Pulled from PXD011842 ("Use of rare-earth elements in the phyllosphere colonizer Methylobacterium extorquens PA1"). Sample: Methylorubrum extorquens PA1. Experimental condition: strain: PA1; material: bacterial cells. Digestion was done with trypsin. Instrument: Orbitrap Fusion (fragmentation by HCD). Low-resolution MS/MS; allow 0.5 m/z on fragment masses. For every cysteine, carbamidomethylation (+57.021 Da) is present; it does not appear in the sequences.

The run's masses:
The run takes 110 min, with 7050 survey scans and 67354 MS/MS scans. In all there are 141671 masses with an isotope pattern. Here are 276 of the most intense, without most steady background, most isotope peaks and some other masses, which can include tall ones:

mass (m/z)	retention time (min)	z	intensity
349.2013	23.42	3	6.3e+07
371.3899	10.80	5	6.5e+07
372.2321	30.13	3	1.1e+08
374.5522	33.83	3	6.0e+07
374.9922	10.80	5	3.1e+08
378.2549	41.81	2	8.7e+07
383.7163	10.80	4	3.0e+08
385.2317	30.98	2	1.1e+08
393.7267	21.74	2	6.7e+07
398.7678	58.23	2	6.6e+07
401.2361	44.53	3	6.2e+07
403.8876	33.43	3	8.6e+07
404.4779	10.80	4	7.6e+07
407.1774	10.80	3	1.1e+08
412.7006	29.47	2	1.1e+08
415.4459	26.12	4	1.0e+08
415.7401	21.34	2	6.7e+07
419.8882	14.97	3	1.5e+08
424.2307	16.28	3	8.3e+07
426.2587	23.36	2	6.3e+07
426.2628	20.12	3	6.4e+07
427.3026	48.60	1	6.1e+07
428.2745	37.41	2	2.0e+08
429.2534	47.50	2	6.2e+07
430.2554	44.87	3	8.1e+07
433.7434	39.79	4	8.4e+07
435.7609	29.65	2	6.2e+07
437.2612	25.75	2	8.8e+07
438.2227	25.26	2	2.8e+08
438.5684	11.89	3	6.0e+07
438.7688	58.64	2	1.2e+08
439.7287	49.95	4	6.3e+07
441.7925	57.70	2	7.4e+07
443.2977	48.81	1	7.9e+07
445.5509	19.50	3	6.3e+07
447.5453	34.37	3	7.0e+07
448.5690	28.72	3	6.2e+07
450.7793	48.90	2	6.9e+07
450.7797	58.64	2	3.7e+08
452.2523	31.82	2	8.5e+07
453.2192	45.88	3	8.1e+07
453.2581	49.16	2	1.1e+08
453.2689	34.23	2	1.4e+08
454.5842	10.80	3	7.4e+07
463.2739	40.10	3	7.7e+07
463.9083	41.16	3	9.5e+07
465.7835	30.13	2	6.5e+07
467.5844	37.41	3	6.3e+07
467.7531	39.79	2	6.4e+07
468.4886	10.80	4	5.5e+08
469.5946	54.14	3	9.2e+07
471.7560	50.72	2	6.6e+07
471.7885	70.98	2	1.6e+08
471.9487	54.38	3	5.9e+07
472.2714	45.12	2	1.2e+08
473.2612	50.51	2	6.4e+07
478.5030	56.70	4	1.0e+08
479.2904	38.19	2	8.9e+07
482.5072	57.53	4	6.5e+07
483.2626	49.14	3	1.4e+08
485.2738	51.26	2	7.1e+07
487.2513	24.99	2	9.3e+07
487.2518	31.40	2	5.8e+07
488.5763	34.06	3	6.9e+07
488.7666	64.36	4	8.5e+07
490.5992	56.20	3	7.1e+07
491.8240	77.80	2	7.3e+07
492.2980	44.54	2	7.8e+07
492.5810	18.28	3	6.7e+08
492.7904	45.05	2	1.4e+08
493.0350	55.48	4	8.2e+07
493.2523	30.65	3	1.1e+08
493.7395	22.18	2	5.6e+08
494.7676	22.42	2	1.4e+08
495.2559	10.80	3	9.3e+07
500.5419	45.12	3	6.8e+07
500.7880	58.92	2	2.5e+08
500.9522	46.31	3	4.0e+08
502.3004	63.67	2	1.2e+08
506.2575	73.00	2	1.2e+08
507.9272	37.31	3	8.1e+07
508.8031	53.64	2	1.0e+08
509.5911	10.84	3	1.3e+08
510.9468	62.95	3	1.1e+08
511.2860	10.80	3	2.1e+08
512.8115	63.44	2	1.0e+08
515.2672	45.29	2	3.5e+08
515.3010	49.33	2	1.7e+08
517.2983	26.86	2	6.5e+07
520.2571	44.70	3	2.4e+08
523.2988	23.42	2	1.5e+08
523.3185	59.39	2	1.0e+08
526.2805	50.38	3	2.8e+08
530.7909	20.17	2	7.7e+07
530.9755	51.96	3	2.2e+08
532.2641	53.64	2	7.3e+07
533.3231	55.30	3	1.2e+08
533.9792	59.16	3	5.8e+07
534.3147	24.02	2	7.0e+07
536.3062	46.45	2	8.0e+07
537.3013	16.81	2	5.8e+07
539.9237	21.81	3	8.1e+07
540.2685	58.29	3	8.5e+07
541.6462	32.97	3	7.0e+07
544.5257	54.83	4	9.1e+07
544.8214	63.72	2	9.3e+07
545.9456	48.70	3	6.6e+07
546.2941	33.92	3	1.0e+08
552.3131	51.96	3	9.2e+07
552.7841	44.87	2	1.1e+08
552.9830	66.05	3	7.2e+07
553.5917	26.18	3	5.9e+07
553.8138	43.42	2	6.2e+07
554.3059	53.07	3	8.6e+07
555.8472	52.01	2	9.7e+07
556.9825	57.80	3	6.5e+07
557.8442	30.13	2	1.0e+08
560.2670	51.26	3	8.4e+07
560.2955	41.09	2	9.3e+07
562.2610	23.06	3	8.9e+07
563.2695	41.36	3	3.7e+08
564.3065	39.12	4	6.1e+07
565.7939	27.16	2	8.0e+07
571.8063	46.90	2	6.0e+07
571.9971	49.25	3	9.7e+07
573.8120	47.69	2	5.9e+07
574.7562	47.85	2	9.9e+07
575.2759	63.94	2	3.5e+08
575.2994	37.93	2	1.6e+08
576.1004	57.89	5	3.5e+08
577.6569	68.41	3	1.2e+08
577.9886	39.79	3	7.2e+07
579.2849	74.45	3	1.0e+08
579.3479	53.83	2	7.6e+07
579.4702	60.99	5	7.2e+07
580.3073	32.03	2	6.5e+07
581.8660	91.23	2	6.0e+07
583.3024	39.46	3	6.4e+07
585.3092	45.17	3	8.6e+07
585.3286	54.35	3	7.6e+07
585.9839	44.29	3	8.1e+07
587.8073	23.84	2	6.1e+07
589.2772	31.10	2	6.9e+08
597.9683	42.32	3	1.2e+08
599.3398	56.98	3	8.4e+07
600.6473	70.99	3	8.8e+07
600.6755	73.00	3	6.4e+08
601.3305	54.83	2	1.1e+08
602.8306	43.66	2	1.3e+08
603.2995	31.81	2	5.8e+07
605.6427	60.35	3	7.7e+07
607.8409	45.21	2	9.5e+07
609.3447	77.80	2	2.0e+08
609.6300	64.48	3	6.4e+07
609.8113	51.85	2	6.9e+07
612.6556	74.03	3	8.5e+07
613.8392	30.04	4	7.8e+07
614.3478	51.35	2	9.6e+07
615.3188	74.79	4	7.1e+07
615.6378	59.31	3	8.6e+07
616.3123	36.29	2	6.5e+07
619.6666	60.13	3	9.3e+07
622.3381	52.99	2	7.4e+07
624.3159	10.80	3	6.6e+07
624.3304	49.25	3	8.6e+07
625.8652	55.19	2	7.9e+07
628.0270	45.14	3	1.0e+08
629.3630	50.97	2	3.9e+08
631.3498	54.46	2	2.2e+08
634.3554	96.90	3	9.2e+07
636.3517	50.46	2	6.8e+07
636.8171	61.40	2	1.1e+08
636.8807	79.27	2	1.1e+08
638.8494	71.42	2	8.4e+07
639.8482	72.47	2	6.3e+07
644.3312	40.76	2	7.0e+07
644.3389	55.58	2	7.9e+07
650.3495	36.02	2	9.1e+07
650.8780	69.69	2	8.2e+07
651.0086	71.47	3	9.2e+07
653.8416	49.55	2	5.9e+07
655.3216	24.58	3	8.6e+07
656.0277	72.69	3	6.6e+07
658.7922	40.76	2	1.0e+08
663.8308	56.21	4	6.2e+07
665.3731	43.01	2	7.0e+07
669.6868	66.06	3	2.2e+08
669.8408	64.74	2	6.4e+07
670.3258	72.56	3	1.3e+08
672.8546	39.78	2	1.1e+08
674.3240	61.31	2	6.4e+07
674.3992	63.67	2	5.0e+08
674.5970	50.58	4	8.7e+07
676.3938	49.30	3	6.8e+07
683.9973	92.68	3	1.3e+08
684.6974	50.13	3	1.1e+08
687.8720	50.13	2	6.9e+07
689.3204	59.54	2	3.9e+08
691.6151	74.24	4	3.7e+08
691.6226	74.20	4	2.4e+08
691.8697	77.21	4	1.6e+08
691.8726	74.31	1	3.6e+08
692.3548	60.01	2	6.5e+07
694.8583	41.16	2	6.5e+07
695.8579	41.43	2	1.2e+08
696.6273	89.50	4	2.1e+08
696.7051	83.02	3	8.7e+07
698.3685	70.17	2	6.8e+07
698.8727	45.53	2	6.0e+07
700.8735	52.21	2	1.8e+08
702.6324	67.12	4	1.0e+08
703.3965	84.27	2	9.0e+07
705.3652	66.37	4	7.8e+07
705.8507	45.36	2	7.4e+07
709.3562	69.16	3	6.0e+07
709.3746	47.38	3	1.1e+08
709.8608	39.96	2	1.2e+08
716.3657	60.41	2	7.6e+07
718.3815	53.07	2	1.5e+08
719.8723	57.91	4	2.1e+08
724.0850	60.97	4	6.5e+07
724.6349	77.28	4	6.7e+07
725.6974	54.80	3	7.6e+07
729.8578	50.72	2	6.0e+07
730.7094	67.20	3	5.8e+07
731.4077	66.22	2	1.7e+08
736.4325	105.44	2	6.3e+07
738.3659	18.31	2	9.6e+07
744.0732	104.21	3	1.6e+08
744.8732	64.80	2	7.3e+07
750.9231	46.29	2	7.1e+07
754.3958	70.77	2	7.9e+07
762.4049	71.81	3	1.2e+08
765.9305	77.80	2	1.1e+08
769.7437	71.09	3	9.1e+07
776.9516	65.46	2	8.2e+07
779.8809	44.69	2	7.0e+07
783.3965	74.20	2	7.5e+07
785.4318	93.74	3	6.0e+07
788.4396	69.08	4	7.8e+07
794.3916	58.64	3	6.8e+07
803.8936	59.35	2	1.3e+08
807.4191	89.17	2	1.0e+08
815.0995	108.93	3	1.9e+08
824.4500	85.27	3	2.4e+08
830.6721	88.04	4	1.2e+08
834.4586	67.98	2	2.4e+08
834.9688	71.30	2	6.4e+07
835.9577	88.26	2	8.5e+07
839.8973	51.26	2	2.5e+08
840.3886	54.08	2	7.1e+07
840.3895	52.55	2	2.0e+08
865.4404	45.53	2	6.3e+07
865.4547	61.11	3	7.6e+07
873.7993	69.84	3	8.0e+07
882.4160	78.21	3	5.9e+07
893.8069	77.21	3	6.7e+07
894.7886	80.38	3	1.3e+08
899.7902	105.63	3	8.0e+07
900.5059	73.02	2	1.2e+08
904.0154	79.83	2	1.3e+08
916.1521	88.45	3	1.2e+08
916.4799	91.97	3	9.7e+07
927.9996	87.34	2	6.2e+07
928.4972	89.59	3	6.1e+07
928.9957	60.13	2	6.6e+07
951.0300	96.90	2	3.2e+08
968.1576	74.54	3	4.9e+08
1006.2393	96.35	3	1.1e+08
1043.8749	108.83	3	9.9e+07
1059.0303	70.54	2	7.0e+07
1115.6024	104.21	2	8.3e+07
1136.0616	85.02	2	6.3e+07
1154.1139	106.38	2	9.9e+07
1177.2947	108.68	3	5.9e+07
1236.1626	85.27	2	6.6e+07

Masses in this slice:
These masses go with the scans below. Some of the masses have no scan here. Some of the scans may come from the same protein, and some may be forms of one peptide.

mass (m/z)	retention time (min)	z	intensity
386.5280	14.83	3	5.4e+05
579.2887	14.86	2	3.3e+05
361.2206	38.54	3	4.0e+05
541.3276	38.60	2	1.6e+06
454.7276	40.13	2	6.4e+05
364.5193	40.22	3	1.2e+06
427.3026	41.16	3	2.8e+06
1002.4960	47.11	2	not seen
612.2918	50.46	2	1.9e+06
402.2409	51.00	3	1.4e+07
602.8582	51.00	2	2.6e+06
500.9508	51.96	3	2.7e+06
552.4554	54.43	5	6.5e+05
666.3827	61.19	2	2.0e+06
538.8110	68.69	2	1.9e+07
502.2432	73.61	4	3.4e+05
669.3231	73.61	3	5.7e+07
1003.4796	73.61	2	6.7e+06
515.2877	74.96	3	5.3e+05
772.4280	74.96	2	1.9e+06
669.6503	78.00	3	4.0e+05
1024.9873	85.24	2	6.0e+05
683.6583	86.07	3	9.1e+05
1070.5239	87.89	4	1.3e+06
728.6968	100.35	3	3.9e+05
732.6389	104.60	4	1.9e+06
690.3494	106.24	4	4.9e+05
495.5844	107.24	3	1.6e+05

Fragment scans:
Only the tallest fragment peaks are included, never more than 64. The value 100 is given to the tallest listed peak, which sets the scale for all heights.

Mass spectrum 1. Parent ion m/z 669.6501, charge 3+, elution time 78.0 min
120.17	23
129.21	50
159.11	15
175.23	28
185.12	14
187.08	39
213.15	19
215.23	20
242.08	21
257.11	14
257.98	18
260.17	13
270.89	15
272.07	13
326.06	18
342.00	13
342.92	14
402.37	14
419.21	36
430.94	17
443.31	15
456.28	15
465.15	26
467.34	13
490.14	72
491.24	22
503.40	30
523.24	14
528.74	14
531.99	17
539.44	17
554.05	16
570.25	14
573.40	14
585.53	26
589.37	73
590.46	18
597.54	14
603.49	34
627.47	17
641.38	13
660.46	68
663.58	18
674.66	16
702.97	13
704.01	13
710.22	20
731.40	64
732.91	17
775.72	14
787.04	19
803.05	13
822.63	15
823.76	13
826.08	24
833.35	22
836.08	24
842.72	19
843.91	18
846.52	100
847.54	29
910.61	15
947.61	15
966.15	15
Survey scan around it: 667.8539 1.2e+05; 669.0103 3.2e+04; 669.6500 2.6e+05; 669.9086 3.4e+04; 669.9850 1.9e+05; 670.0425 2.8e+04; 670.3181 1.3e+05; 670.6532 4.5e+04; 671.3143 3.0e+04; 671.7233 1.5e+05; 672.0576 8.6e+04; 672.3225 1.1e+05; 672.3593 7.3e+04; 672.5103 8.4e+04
Peak identities: 175.23 y1 | 242.08 b2-H2O | 260.17 b2 | 419.21 y3 | 430.94 b7(2+) | 490.14 y4 | 491.24 y4 isotope | 531.99 b9(2+) | 585.53 b5 | 589.37 y5 | 590.46 y5 isotope | 660.46 y6 | 674.66 b12(2+) | 710.22 b13(2+) | 731.40 y7 | 826.08 y15(2+) | 846.52 y8 | 847.54 y8 isotope
Suggested sequence: KMPDLN[Deamidated]CDSVDAAVAMIR
Posterior probability: 0.90
Source protein: Large ribosomal subunit protein uL11 (rplK, A9W8M0, Methylorubrum extorquens)

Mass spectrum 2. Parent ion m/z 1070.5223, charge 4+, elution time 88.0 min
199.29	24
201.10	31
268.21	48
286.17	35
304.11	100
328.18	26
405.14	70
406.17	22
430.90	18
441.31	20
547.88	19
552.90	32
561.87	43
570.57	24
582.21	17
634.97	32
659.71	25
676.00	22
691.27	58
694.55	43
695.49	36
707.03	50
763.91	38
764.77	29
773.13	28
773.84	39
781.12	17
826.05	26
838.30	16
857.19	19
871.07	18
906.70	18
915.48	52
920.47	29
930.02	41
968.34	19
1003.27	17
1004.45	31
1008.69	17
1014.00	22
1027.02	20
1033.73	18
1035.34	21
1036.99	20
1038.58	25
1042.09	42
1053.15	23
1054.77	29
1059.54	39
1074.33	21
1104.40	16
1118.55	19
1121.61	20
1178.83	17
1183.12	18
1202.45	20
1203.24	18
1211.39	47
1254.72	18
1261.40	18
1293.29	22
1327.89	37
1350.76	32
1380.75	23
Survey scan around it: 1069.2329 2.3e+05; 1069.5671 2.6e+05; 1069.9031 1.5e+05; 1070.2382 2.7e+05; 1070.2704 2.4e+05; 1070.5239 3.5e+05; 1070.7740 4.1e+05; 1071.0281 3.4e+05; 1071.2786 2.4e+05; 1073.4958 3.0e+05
Peak identities: 268.21 b3-H2O | 286.17 b3 | 304.11 y3 | 405.14 y4 | 406.17 y4 isotope | 570.57 b11(2+) | 691.27 b13(2+) | 773.13 b14(2+) | 838.30 b8 | 1038.58 b10 | 1121.61 b21(2+) or b11-H2O | 1211.39 y23(2+)
Suggested sequence: IGDHTTNVAETIEYLVTGETPTAERPKNDASNYATITPST via the M+1 peak
Posterior probability: 0.25
Also possible: IGDHTTNVAETIEYLVTGETPTAERPKNDASN[Deamidated]YATITPST (confidence 0.05); IGDHTTNVAETIEYLVTGETPTAERPKN[Deamidated]DASNYATITPST (confidence 0.05)
Source protein: Phosphate-specific transport system accessory protein PhoU (Mchl_5184, B7KVL1, Methylorubrum extorquens), if the peptide is right

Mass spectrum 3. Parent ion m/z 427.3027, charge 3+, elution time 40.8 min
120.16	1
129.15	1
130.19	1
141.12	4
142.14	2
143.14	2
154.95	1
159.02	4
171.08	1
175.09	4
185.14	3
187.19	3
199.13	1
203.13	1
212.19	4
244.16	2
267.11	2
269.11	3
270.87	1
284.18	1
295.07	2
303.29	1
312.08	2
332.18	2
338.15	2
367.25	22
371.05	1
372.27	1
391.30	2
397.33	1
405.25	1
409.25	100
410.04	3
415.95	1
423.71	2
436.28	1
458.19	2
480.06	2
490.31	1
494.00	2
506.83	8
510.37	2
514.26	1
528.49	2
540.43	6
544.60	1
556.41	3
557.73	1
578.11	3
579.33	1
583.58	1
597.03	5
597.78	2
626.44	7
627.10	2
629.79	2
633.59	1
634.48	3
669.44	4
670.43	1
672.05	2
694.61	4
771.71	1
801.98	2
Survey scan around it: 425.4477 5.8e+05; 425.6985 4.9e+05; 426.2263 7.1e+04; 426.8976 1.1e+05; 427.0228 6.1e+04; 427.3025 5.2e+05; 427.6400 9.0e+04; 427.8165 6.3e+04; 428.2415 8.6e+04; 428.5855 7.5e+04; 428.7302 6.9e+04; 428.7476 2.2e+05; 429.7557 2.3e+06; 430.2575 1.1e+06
Peak identities: no assignments
Suggested sequence: no reliable match

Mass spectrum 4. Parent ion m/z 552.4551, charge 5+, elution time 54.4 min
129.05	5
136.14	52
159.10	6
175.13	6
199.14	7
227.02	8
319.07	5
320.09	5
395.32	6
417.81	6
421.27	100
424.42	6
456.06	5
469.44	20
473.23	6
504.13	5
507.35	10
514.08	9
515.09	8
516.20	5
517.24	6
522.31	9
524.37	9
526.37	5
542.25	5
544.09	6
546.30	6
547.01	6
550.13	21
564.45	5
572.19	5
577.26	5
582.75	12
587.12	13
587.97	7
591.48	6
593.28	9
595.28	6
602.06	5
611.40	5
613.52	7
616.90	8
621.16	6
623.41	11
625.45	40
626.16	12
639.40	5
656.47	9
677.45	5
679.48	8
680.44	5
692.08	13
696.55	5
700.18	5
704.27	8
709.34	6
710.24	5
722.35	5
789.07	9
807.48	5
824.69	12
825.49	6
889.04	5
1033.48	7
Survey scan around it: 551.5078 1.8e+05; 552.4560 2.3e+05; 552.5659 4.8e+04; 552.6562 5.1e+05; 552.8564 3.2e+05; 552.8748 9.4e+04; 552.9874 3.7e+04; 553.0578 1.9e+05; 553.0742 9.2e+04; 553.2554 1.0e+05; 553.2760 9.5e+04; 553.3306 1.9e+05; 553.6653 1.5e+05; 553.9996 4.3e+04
Peak identities: 136.14 imm. Y | 175.13 y1 | 421.27 y6(2+) | 507.35 y12(3+) or b4-NH3 | 522.31 y4 | 524.37 b4 | 550.13 y14(3+) | 593.28 y15(3+) | 623.41 b5 | 625.45 y16(3+) | 656.47 y10(2+) | 692.08 y11(2+) | 722.35 b6 | 789.07 y13(2+) or b14-H2O(2+) | 824.69 y14(2+) | 889.04 y15(2+)
Suggested sequence: TCDFVVYPEAGHAFHADYRPSYR
Posterior probability: 0.99
Source protein: Dienelactone hydrolase family protein (KEC54_10230, A0AAX3WMI3, Methylorubrum extorquens)

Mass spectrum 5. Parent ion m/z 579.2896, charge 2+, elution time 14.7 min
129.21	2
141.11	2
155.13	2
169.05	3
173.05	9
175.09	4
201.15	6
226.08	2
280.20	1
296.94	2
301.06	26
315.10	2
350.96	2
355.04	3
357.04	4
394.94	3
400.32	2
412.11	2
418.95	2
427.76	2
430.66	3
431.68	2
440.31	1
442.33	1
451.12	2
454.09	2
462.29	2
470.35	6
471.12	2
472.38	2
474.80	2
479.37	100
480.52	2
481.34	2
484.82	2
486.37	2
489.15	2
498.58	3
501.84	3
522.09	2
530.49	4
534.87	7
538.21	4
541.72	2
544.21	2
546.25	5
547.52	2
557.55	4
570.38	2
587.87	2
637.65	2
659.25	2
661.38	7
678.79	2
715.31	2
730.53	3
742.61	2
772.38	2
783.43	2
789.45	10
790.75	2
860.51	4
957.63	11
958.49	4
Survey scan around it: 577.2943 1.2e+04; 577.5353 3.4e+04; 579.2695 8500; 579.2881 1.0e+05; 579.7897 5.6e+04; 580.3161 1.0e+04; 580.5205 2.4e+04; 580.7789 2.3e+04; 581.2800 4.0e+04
Peak identities: 173.05 a2 | 175.09 y1 | 201.15 b2 | 472.38 y3-NH3 | 479.37 y8(2+) | 489.15 y3 | 546.25 y4 | 661.38 y5 | 772.38 y6-NH3 | 789.45 y6 | 860.51 y7 | 957.63 y8 | 958.49 y8 isotope
Suggested sequence: AEPAQDGWKR
Posterior probability: 0.99
Source protein: Dienelactone hydrolase family protein (KEC54_10230, A0AAX3WMI3, Methylorubrum extorquens)

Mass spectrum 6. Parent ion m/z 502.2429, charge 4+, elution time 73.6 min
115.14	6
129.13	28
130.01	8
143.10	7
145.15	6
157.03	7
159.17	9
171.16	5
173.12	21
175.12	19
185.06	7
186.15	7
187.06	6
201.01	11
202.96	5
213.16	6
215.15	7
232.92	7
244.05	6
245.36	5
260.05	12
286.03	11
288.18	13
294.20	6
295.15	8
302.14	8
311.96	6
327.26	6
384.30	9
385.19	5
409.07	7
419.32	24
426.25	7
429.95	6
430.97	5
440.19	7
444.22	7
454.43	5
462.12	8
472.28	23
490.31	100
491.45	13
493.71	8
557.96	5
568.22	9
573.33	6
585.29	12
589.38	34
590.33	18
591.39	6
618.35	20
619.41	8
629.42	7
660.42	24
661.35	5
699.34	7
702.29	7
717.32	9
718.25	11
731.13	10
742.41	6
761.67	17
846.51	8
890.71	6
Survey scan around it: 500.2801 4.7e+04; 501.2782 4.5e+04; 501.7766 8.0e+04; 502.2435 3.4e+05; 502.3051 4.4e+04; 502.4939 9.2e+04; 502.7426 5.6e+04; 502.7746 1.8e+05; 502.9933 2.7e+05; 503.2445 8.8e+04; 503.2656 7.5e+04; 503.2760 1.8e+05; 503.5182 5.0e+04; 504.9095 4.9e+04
Against scan 1, this peptide measures about 0.99 Da lighter. The peaks in common include that scan's b2, b5, y1, y3, y4, y5, y6 and y8.
Peak identities: 175.12 y1 | 260.05 b2 | 288.18 y2 | 295.15 y5(2+) | 419.32 y3 | 472.28 b4 | 490.31 y4 | 491.45 y4 isotope | 568.22 b5-NH3 | 585.29 b5 | 589.38 y5 | 660.42 y6 | 661.35 y6 isotope | 699.34 b6 | 846.51 y8
Suggested sequence: KMPDLNCDSVDAAVAMIR
Posterior probability: 0.99
Source protein: Large ribosomal subunit protein uL11 (rplK, A9W8M0, Methylorubrum extorquens)

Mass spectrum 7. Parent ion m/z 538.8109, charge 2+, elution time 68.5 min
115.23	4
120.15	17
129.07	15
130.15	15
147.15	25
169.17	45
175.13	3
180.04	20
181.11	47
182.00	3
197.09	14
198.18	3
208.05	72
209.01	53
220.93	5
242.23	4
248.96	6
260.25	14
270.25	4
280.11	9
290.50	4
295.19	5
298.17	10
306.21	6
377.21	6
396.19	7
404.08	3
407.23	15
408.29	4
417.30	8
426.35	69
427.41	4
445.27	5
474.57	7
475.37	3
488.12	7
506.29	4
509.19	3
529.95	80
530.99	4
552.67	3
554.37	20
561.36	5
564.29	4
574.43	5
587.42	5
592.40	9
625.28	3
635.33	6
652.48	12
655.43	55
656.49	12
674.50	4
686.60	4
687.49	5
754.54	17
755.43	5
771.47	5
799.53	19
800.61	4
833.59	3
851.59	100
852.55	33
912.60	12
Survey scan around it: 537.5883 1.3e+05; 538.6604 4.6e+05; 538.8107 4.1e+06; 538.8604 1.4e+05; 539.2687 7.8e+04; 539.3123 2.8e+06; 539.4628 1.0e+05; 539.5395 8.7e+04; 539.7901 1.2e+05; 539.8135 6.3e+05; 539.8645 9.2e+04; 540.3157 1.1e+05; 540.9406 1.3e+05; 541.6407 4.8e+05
Peak identities: 120.15 imm. F | 129.07 y1-H2O | 130.15 y1-NH3 | 147.15 y1 | 208.05 b2-H2O | 242.23 y2-H2O | 260.25 y2 | 295.19 a3 | 306.21 b3-NH3 | 407.23 y3 | 408.29 y3 isotope | 417.30 y7-H2O(2+) | 426.35 y7(2+) | 506.29 b5-NH3 | 529.95 precursor-H2O(2+) | 554.37 y4 | 652.48 b6-H2O | 655.43 y5 | 656.49 y5 isotope | 754.54 y6 | 755.43 y6 isotope | 799.53 b7-H2O | 800.61 b7-H2O isotope | 833.59 y7-H2O | 851.59 y7 | 852.55 y7 isotope | 912.60 b8-H2O
Suggested sequence: QPPVTFFLK
Posterior probability: 0.99
Source protein: Large ribosomal subunit protein uL11 (rplK, A9W8M0, Methylorubrum extorquens)

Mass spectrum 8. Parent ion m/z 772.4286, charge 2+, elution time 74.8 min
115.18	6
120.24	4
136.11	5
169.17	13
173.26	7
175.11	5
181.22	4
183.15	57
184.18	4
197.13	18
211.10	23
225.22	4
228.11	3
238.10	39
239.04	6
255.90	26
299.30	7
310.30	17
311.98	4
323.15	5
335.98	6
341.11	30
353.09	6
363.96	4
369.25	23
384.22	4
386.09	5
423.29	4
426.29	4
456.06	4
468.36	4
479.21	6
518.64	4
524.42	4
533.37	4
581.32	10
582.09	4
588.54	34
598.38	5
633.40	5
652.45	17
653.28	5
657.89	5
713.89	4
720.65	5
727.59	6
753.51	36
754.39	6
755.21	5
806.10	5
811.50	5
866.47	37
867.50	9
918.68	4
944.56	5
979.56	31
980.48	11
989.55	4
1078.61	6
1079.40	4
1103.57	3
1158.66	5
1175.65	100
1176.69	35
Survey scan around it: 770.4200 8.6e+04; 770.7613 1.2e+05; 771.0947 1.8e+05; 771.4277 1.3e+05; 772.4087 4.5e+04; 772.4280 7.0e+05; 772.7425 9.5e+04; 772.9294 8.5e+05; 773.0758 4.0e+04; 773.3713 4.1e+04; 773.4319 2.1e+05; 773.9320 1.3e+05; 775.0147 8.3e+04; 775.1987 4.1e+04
Peak identities: 136.11 imm. Y | 175.11 y1 | 228.11 a3 | 238.10 b3-H2O | 369.25 b4 | 581.32 y4 | 588.54 y10(2+) | 652.45 y5 | 653.28 y5 isotope | 753.51 y6 | 754.39 y6 isotope | 866.47 y7 | 867.50 y7 isotope | 979.56 y8 | 980.48 y8 isotope | 1078.61 y9 | 1158.66 y10-NH3 | 1175.65 y10 | 1176.69 y10 isotope
Suggested sequence: GTPIPVIITAYQDR
Posterior probability: 0.99
Source protein: Large ribosomal subunit protein uL11 (rplK, A9W8M0, Methylorubrum extorquens)

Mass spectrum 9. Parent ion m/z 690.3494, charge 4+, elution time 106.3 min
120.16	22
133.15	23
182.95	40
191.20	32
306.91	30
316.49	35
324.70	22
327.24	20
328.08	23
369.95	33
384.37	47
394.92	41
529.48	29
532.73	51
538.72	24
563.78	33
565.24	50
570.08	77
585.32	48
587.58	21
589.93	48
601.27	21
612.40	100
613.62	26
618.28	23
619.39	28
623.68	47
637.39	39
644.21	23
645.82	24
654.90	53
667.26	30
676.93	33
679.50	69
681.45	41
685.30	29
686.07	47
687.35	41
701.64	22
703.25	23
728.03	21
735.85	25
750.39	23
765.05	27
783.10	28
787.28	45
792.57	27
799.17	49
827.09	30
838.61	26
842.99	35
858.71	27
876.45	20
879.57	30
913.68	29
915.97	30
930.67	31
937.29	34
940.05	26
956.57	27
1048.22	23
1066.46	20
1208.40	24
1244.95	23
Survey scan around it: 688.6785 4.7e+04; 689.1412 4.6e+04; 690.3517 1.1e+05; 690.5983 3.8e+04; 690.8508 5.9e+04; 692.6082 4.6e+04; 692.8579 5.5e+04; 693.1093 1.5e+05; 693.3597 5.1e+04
Peak identities: 120.16 imm. F | 306.91 y5(2+) | 587.58 y10(2+) | 612.40 y5 | 644.21 b11(2+) | 679.50 y12(2+) | 686.07 precursor-H2O(4+) | 701.64 b12(2+) | 728.03 y13-H2O(2+)
Suggested sequence: LGILDHFEDVFDIADADFIPKPDR
Posterior probability: 0.90
Source protein: Pyrimidine 5'-nucleotidase (BK022_18325, A0A1S1P3B2, Methylorubrum extorquens)

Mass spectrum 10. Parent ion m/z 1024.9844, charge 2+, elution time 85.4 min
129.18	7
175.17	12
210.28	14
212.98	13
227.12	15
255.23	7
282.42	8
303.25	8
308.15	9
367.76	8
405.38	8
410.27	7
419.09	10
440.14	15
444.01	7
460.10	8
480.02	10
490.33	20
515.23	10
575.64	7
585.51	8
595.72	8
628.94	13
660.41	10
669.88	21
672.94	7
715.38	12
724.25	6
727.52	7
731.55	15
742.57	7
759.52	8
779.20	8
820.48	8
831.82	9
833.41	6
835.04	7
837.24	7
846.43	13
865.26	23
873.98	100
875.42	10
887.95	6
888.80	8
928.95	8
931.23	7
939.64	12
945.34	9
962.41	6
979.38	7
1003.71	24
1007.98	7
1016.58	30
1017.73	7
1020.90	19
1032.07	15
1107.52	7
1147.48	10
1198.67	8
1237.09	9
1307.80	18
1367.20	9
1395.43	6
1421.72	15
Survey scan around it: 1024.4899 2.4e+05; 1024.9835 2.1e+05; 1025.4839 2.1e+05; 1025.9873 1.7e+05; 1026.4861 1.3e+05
Peak identities: 175.17 y1 | 303.25 b2 | 490.33 y4 | 515.23 b4 | 660.41 y6 | 724.25 b6-H2O | 731.55 y7 | 742.57 b6 | 846.43 y8 | 873.98 y16(2+) | 939.64 y17(2+) | 1147.48 y11 | 1307.80 y12 | 1421.72 y13
Suggested sequence: K[Carbamyl]MPDLNCDSVDAAVAMIR
Posterior probability: 0.40
Also possible: [Carbamyl]-KMPDLNCDSVDAAVAMIR (confidence 0.40)
These differ only in where the modification sits.
Source protein: Large ribosomal subunit protein uL11 (rplK, A9W8M0, Methylorubrum extorquens), if the peptide is right

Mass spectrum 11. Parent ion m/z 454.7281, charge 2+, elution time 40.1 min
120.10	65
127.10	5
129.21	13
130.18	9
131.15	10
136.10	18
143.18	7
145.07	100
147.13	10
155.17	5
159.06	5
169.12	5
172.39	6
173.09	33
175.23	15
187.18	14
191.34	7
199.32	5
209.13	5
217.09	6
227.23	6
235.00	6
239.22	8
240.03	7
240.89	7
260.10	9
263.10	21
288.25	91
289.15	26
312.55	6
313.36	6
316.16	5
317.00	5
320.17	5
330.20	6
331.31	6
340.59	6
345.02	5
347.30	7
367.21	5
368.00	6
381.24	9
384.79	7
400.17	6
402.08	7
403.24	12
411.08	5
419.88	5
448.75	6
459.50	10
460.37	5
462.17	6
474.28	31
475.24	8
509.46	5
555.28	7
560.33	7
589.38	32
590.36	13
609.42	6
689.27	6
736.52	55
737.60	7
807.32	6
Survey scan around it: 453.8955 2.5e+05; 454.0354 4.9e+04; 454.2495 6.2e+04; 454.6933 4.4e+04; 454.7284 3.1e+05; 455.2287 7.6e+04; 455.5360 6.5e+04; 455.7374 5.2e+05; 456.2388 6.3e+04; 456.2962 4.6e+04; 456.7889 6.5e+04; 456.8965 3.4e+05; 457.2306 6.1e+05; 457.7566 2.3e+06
Peak identities: 120.10 imm. F | 145.07 a2 | 155.17 b2-H2O | 173.09 b2 | 175.23 y1 | 288.25 y2 | 320.17 b3 | 403.24 y3 | 474.28 y4 | 475.24 y4 isotope | 589.38 y5 | 590.36 y5 isotope | 736.52 y6 | 737.60 y6 isotope
Suggested sequence: TAFDADLR
Posterior probability: 0.99
Source protein: Dienelactone hydrolase family protein (KEC54_10230, A0AAX3WMI3, Methylorubrum extorquens)

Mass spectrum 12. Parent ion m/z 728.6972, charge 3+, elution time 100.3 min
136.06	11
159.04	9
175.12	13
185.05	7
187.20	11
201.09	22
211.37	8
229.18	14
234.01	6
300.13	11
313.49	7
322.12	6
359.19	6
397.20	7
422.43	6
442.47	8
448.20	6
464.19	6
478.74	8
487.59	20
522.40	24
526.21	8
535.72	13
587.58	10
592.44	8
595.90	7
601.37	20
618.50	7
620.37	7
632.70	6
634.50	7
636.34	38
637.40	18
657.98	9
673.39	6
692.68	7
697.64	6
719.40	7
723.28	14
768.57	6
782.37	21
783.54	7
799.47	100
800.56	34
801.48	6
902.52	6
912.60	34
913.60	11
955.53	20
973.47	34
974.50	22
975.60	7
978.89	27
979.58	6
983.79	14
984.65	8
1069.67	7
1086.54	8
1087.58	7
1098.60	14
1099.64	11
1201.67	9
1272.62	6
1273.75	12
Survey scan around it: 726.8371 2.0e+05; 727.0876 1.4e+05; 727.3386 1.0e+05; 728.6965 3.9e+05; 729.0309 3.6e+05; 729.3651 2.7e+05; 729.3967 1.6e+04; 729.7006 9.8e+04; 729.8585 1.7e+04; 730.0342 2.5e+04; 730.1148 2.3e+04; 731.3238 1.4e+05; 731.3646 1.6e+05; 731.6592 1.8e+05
Peak identities: 136.06 imm. Y | 159.04 imm. W | 175.12 y1 | 201.09 a2 | 229.18 b2 | 322.12 y2 | 397.20 b3-H2O | 487.59 b8(2+) | 522.40 y4 | 526.21 b4-H2O | 592.44 b10-H2O(2+) | 601.37 b10(2+) | 636.34 y5 | 637.40 y5 isotope | 782.37 y6-NH3 | 783.54 y6-NH3 isotope | 799.47 y6 | 800.56 y6 isotope | 902.52 b7 | 912.60 y7 | 913.60 y7 isotope | 955.53 b8-H2O | 973.47 b8 | 974.50 b8 isotope | 978.89 y16(2+) | 1086.54 b9 | 1087.58 b9 isotope | 1098.60 y9 | 1099.64 y9 isotope | 1201.67 b10 | 1272.62 b11
Suggested sequence: EVWERDSAIDALYNSLFR
Posterior probability: 0.99
Source protein: Phosphate-specific transport system accessory protein PhoU (Mchl_5184, B7KVL1, Methylorubrum extorquens)

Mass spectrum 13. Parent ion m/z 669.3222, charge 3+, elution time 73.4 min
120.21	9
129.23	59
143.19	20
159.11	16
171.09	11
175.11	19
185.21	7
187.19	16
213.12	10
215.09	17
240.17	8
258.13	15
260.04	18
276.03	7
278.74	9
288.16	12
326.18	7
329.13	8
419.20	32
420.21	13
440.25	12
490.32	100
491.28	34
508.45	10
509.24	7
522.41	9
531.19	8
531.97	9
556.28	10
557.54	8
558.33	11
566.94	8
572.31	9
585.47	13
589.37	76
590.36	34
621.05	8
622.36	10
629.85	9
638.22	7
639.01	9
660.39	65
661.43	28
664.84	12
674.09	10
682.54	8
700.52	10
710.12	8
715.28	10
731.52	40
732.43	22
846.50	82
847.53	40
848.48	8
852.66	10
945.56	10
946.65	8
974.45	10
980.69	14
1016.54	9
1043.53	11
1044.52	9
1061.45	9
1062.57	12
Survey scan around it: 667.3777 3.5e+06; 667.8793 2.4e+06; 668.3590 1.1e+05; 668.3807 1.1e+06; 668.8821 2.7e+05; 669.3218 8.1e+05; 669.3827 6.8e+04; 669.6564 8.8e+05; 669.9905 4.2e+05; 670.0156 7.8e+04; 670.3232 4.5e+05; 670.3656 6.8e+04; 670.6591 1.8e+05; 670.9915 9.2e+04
Same neutral mass as scan 6, in a different charge state and at about the same time. Recurring here: that scan's b2, y1, y2, y3, y4, y5, y6 and y8.
Peak identities: 175.11 y1 | 260.04 b2 | 288.16 y2 | 329.13 a3 | 419.20 y3 | 420.21 y3 isotope | 490.32 y4 | 491.28 y4 isotope | 522.41 b9-H2O(2+) | 531.19 b9(2+) | 589.37 y5 | 590.36 y5 isotope | 638.22 b11(2+) | 660.39 y6 | 661.43 y6 isotope | 664.84 b12-H2O(2+) | 674.09 b12(2+) | 700.52 b13-H2O(2+) | 731.52 y7 | 732.43 y7 isotope | 846.50 y8 | 847.53 y8 isotope | 945.56 y9 | 974.45 b8 | 1061.45 b9
Suggested sequence: KMPDLNCDSVDAAVAMIR
Posterior probability: 0.99
Source protein: Large ribosomal subunit protein uL11 (rplK, A9W8M0, Methylorubrum extorquens)

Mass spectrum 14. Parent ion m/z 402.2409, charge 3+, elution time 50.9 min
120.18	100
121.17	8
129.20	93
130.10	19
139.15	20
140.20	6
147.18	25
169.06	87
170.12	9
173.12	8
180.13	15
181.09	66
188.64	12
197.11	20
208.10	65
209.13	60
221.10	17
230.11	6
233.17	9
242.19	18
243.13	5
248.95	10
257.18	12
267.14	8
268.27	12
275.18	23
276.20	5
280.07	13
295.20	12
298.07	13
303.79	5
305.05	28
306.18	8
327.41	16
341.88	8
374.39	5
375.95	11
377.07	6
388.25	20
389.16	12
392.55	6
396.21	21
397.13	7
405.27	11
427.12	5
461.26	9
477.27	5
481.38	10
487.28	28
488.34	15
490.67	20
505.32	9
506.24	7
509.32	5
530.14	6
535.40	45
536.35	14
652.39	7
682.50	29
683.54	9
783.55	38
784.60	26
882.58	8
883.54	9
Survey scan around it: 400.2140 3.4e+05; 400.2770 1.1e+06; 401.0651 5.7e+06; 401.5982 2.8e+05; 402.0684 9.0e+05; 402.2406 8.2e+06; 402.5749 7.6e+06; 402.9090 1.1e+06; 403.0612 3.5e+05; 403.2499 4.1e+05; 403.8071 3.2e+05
Compared with scan 7, the neutral mass is about 128.09 Da heavier. Recurring here: scan 7's y1. Moved by the same mass: scan 7's y2 to 388.25 (y3 here), y3 to 535.40 (y4 here), y4 to 682.50 (y5 here), y5 to 783.55 (y6 here), y6 to 882.58 (y7 here).
Peak identities: 120.18 imm. F | 129.20 y1-H2O | 147.18 y1 | 208.10 b2-H2O | 268.27 y4(2+) | 275.18 y2 | 295.20 a3 or y7(3+) | 341.88 y5(2+) | 388.25 y3 | 392.55 y6(2+) | 405.27 b4-NH3 | 490.67 y8(2+) | 505.32 b5-H2O | 535.40 y4 | 536.35 y4 isotope | 652.39 b6-H2O | 682.50 y5 | 683.54 y5 isotope | 783.55 y6 | 882.58 y7
Suggested sequence: QPPVTFFLKK
Posterior probability: 0.99
Source protein: Large ribosomal subunit protein uL11 (rplK, A9W8M0, Methylorubrum extorquens)

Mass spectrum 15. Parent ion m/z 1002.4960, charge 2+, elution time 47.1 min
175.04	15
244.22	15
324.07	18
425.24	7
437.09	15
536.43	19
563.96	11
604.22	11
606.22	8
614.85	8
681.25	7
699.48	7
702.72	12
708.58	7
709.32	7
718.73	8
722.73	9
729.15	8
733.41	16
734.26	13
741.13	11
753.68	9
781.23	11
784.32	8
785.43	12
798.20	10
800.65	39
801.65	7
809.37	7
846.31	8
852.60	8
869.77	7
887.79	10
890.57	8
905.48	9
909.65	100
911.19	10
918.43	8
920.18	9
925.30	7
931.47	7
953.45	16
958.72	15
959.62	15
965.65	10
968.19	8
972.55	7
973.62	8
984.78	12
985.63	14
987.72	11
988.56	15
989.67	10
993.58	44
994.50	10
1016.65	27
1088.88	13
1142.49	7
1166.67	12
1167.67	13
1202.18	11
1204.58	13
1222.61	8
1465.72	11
Peak identities: 175.04 y1 | 324.07 b3 | 437.09 b4 | 536.43 b5 | 800.65 y6 | 801.65 y6 isotope | 909.65 y15(2+) | 988.56 b9 | 989.67 b9 isotope | 993.58 precursor-H2O(2+) | 1016.65 y8 | 1204.58 b11
Suggested sequence: ADHIVSSYDTDLENLRR
Posterior probability: 0.99
Source protein: Phosphate-specific transport system accessory protein PhoU (Mchl_5184, B7KVL1, Methylorubrum extorquens)

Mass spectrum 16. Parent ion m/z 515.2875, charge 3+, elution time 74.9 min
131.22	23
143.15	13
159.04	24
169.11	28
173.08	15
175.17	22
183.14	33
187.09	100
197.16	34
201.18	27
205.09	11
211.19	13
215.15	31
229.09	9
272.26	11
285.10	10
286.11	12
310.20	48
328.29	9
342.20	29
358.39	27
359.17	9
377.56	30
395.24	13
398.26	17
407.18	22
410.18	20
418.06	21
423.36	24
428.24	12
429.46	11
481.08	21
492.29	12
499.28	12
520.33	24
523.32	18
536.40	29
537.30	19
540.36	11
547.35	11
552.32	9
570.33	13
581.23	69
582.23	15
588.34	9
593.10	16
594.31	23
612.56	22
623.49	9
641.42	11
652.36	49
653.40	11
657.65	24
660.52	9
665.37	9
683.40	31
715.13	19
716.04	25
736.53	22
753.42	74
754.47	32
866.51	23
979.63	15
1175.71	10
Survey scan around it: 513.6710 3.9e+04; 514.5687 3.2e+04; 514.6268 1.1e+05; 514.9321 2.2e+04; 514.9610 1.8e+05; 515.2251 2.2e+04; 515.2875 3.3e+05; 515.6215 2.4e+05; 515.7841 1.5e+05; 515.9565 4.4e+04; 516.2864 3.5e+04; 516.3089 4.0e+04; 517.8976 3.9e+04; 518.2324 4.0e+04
Same neutral mass as scan 8, in a different charge state and at about the same time. Recurring here: that scan's y1, y4, y5, y6, y7, y8, y10 and y10(2+).
Peak identities: 131.22 a2 | 159.04 b2 | 175.17 y1 | 377.56 y6(2+) | 547.35 b6-H2O | 581.23 y4 | 582.23 y4 isotope | 588.34 y10(2+) | 652.36 y5 | 653.40 y5 isotope | 753.42 y6 | 754.47 y6 isotope | 866.51 y7 | 979.63 y8 | 1175.71 y10
Suggested sequence: GTPIPVIITAYQDR
Posterior probability: 0.99
Source protein: Large ribosomal subunit protein uL11 (rplK, A9W8M0, Methylorubrum extorquens)

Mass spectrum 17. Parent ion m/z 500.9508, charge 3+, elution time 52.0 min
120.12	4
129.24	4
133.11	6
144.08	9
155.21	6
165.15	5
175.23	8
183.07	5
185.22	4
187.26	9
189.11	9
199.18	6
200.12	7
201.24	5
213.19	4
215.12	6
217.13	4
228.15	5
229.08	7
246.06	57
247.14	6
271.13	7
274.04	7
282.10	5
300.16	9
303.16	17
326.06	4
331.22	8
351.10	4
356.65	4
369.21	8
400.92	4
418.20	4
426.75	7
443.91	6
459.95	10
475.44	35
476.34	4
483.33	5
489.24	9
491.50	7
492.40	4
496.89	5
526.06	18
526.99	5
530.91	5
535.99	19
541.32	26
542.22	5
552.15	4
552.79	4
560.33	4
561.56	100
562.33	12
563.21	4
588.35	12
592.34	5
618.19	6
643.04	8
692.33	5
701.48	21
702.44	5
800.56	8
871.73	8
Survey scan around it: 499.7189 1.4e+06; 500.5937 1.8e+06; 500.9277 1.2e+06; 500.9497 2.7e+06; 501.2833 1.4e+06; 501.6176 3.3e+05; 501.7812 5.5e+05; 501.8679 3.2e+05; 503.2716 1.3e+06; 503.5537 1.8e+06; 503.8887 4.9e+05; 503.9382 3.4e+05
Peak identities: 175.23 y1 | 189.11 a2 | 217.13 b2 | 300.16 b3-H2O | 303.16 y2 | 418.20 y3 | 489.24 y4 | 535.99 y10(2+) | 588.35 y5 | 643.04 y12(2+) | 701.48 y6 or b7 | 800.56 y7 or b8 | 871.73 y8
Suggested sequence: DTTLAQAVIVADKR
Posterior probability: 0.99
Source protein: Phosphate-specific transport system accessory protein PhoU (Mchl_5184, B7KVL1, Methylorubrum extorquens)

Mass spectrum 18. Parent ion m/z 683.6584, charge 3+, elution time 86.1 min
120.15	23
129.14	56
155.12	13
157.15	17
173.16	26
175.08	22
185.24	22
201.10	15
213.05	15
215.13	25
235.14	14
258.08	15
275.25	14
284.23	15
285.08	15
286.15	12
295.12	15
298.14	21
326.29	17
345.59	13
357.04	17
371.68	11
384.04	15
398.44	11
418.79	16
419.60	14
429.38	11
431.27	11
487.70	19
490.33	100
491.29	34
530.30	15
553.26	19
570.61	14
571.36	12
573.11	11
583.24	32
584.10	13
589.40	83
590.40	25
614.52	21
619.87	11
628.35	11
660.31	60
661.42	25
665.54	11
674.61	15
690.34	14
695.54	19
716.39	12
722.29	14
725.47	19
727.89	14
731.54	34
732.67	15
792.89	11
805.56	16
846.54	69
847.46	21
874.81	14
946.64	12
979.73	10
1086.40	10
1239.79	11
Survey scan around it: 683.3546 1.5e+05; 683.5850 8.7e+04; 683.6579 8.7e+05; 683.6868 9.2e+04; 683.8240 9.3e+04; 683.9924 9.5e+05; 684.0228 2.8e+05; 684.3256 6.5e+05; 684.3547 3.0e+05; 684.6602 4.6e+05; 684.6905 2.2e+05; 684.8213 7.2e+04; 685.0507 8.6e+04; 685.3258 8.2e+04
Against scan 13, the neutral mass is about 43.01 Da heavier. Recurring here: scan 13's y1, y4, y5, y6, y7 and y8. Shifted by that mass, divided by the ion's charge: that scan's b12(2+) to 695.54.
Peak identities: 157.15 y1-H2O | 175.08 y1 | 258.08 b4(2+) | 275.25 a2 | 371.68 b6(2+) | 490.33 y4 | 491.29 y4 isotope | 589.40 y5 | 590.40 y5 isotope | 628.35 b5 | 660.31 y6 | 661.42 y6 isotope | 695.54 b12(2+) | 731.54 y7 | 732.67 y7 isotope | 846.54 y8 | 847.46 y8 isotope
Suggested sequence: [Carbamyl]-KMPDLNCDSVDAAVAMIR
Posterior probability: 0.65
Source protein: Large ribosomal subunit protein uL11 (rplK, A9W8M0, Methylorubrum extorquens), if the peptide is right

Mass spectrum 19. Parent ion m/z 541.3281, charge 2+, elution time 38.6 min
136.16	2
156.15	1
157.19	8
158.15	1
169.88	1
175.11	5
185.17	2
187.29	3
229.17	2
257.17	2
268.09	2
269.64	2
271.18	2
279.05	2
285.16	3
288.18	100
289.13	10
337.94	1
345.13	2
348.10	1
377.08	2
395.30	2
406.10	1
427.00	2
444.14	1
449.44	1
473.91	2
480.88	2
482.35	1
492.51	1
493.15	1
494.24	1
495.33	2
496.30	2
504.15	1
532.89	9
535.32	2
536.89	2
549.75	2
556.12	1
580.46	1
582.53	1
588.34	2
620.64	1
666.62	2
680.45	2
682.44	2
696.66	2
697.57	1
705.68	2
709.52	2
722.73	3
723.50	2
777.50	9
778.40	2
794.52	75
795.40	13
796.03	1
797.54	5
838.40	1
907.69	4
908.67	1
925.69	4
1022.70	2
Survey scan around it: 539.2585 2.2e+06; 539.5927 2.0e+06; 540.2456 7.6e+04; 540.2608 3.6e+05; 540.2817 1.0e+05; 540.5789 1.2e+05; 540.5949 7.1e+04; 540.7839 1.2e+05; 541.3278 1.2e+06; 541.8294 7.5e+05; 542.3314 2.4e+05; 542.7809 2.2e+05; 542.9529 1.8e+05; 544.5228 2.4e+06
Peak identities: 157.19 y1-H2O | 175.11 y1 | 271.18 y2-NH3 | 285.16 b2 | 288.18 y2 | 777.50 b7-NH3 | 778.40 b7-NH3 isotope | 794.52 b7 | 795.40 b7 isotope | 797.54 y7 | 925.69 y8
Suggested sequence: RQPLAIDLR
Posterior probability: 0.99
Source protein: Phosphate-specific transport system accessory protein PhoU (Mchl_5184, B7KVL1, Methylorubrum extorquens)

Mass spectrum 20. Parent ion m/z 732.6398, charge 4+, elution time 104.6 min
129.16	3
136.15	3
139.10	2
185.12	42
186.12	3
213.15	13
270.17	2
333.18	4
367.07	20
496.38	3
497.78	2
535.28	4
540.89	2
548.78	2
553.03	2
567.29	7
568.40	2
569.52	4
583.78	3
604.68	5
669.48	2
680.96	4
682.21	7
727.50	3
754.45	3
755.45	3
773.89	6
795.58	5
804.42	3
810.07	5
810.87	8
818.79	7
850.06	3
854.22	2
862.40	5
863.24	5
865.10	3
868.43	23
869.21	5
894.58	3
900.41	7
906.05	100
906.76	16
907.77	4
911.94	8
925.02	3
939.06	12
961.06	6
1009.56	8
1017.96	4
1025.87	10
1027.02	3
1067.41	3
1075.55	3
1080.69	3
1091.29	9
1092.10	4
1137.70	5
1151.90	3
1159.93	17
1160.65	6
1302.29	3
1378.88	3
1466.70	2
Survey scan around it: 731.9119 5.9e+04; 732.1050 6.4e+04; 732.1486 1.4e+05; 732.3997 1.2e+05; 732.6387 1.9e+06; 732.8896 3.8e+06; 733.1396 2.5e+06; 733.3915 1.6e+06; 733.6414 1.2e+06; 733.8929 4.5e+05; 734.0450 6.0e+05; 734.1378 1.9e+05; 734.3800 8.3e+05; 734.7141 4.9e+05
Peak identities: 136.15 imm. Y | 185.12 a2 | 213.15 b2 | 333.18 y3 | 496.38 y4 | 540.89 b10(2+) | 567.29 y5 | 568.40 y5 isotope | 569.52 y10(2+) | 682.21 y6 | 754.45 y13(2+) | 795.58 y7 | 868.43 y23(3+) or y15(2+) | 894.58 y8 | 906.05 y24(3+) | 939.06 y25(3+) | 1009.56 y9 | 1025.87 y18(2+) | 1080.69 b10 | 1091.29 y19(2+) | 1137.70 y10 | 1159.93 y20(2+) | 1378.88 y12
Suggested sequence: IVLGVQHMSDLVQEQLKDVLDAYASR
Posterior probability: 0.99
Source protein: Phosphate-specific transport system accessory protein PhoU (Mchl_5184, B7KVL1, Methylorubrum extorquens)

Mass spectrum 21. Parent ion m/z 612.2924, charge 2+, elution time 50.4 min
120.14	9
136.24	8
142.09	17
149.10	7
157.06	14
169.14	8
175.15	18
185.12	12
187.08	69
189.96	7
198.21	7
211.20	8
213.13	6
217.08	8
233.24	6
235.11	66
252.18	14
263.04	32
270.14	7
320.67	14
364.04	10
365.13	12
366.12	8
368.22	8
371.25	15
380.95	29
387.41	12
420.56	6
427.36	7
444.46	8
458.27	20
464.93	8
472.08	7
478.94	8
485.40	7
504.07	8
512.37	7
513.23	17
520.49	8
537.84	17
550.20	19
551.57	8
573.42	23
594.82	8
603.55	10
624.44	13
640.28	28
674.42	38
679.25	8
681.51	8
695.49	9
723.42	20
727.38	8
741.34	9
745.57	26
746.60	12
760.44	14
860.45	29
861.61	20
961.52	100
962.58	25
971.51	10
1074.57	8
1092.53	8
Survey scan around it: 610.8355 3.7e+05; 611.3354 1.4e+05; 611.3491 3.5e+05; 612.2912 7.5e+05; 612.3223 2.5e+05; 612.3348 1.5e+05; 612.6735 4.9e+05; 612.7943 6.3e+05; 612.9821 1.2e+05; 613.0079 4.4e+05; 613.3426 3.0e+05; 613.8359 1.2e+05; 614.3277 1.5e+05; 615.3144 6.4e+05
Peak identities: 157.06 y1-H2O | 175.15 y1 | 235.11 a2 | 263.04 b2 | 364.04 b3 | 387.41 y3 | 458.27 y4 | 550.20 b5 | 573.42 y5 | 603.55 precursor-H2O(2+) | 674.42 y6 | 727.38 y7-H2O | 745.57 y7 | 746.60 y7 isotope | 860.45 y8 | 861.61 y8 isotope | 961.52 y9 | 962.58 y9 isotope | 1074.57 y10-H2O | 1092.53 y10
Suggested sequence: MMTDATDALVR
Posterior probability: 0.99
Source protein: Phosphate-specific transport system accessory protein PhoU (Mchl_5184, B7KVL1, Methylorubrum extorquens)

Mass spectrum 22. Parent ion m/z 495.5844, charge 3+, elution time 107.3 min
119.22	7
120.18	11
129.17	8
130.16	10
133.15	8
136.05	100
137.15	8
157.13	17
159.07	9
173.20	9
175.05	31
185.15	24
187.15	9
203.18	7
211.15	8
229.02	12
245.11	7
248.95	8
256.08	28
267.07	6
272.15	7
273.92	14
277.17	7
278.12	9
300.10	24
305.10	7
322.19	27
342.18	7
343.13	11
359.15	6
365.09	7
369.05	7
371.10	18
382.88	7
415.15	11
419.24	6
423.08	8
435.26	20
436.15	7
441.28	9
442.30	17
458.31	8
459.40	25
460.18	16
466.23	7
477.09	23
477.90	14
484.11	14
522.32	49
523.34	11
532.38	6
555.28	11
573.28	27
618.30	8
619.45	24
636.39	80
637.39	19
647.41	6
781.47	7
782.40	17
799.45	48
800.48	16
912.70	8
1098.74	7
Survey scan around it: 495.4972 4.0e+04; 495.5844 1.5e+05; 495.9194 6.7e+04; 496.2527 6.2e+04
Compared with scan 12, this peptide measures about 699.34 Da lighter. The peaks in common include scan 12's y2, y4, y5 and y6. Shifted by that mass: that scan's b7 to 203.18 (b2 here), b11 to 573.28 (b6 here).
Peak identities: 120.18 imm. F | 136.05 imm. Y | 157.13 y1-H2O | 175.05 y1 or a2 | 203.18 b2 | 256.08 b3-H2O | 278.12 b6-H2O(2+) | 305.10 y2-NH3 | 322.19 y2 | 435.26 y3 | 436.15 y3 isotope | 522.32 y4 | 523.34 y4 isotope | 555.28 b6-H2O | 573.28 b6 | 618.30 y5-H2O | 636.39 y5 | 637.39 y5 isotope | 781.47 y6-H2O | 782.40 y6-NH3 | 799.45 y6 | 800.48 y6 isotope
Suggested sequence: DSAIDALYNSLFR
Posterior probability: 0.99
Source protein: Phosphate-specific transport system accessory protein PhoU (Mchl_5184, B7KVL1, Methylorubrum extorquens)

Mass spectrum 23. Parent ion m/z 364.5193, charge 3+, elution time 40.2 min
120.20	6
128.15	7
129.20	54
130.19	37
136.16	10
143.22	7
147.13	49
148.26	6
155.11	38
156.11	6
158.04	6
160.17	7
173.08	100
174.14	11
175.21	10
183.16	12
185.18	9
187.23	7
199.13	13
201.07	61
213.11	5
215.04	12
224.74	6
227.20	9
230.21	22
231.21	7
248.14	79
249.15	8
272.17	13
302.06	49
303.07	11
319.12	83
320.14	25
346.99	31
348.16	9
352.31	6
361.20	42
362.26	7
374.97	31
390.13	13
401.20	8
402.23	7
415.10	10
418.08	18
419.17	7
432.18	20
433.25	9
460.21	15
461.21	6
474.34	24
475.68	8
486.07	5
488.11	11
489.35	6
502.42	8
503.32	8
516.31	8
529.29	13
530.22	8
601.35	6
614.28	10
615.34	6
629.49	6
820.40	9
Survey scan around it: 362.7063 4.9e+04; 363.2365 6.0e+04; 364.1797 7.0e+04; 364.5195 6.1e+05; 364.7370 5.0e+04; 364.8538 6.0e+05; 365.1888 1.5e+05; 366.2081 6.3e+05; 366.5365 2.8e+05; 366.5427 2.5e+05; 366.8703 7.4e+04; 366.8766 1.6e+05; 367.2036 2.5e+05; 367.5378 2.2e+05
Peak identities: 129.20 y1-H2O | 147.13 y1 | 173.08 a2 | 183.16 b2-H2O | 201.07 b2 | 272.17 b3 | 346.99 y3 | 401.20 b4 | 820.40 y8
Suggested sequence: SIAEMGGVAEK
Posterior probability: 0.85
Source protein: Phosphate-specific transport system accessory protein PhoU (Mchl_5184, B7KVL1, Methylorubrum extorquens)

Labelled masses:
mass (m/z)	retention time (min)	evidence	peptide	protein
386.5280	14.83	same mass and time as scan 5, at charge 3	AEPAQDGWKR	Dienelactone hydrolase family protein (A0AAX3WMI3)
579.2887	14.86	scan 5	AEPAQDGWKR	Dienelactone hydrolase family protein (A0AAX3WMI3)
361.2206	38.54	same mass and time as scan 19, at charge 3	RQPLAIDLR	Phosphate-specific transport system accessory protein PhoU (B7KVL1)
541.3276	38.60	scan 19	RQPLAIDLR	Phosphate-specific transport system accessory protein PhoU (B7KVL1)
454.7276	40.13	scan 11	TAFDADLR	Dienelactone hydrolase family protein (A0AAX3WMI3)
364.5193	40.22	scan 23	SIAEMGGVAEK	Phosphate-specific transport system accessory protein PhoU (B7KVL1)
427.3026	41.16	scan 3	unknown	-
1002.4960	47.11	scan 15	ADHIVSSYDTDLENLRR	Phosphate-specific transport system accessory protein PhoU (B7KVL1)
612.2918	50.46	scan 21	MMTDATDALVR	Phosphate-specific transport system accessory protein PhoU (B7KVL1)
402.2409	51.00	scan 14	QPPVTFFLKK	rplK
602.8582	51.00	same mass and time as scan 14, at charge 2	QPPVTFFLKK	rplK
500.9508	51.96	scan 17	DTTLAQAVIVADKR	Phosphate-specific transport system accessory protein PhoU (B7KVL1)
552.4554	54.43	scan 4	TCDFVVYPEAGHAFHADYRPSYR	Dienelactone hydrolase family protein (A0AAX3WMI3)
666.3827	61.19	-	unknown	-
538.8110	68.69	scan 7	QPPVTFFLK	rplK
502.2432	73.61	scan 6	KMPDLNCDSVDAAVAMIR	rplK
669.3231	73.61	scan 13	KMPDLNCDSVDAAVAMIR	rplK
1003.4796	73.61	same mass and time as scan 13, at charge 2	KMPDLNCDSVDAAVAMIR	rplK
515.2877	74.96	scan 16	GTPIPVIITAYQDR	rplK
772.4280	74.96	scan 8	GTPIPVIITAYQDR	rplK
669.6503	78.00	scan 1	KMPDLN[Deamidated]CDSVDAAVAMIR	rplK
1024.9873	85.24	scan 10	K[Carbamyl]MPDLNCDSVDAAVAMIR (only a guess)	rplK, if the peptide is right
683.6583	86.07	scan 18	[Carbamyl]-KMPDLNCDSVDAAVAMIR (uncertain)	rplK, if the peptide is right
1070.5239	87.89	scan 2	IGDHTTNVAETIEYLVTGETPTAERPKNDASNYATITPST via the M+1 peak (only a guess)	Phosphate-specific transport system accessory protein PhoU (B7KVL1), if the peptide is right
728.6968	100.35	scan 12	EVWERDSAIDALYNSLFR	Phosphate-specific transport system accessory protein PhoU (B7KVL1)
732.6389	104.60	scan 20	IVLGVQHMSDLVQEQLKDVLDAYASR	Phosphate-specific transport system accessory protein PhoU (B7KVL1)
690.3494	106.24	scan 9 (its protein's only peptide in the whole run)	LGILDHFEDVFDIADADFIPKPDR	Pyrimidine 5'-nucleotidase (A0A1S1P3B2) (rests on one peptide)
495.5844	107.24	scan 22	DSAIDALYNSLFR	Phosphate-specific transport system accessory protein PhoU (B7KVL1)

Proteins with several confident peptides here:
- Scans 1, 6, 7, 8, 13, 14 and 16: 4 peptides of Large ribosomal subunit protein uL11 (rplK, A9W8M0, Methylorubrum extorquens). These scans cover residues 52-65, 73-82 and 120-137 of its 149 residues. Scans 10 and 18 may belong here too.
- Scans 4, 5 and 11: 3 peptides of Dienelactone hydrolase family protein (KEC54_10230, A0AAX3WMI3, Methylorubrum extorquens). These scans cover residues 2-9 and 248-280 of its 291 residues.
- Scans 12, 15, 17, 19, 20, 21, 22 and 23: 8 peptides of Phosphate-specific transport system accessory protein PhoU (Mchl_5184, B7KVL1, Methylorubrum extorquens). These scans cover residues 2-40, 42-55, 74-82, 120-145 and 152-169 of its 237 residues. Scan 2 may belong here too.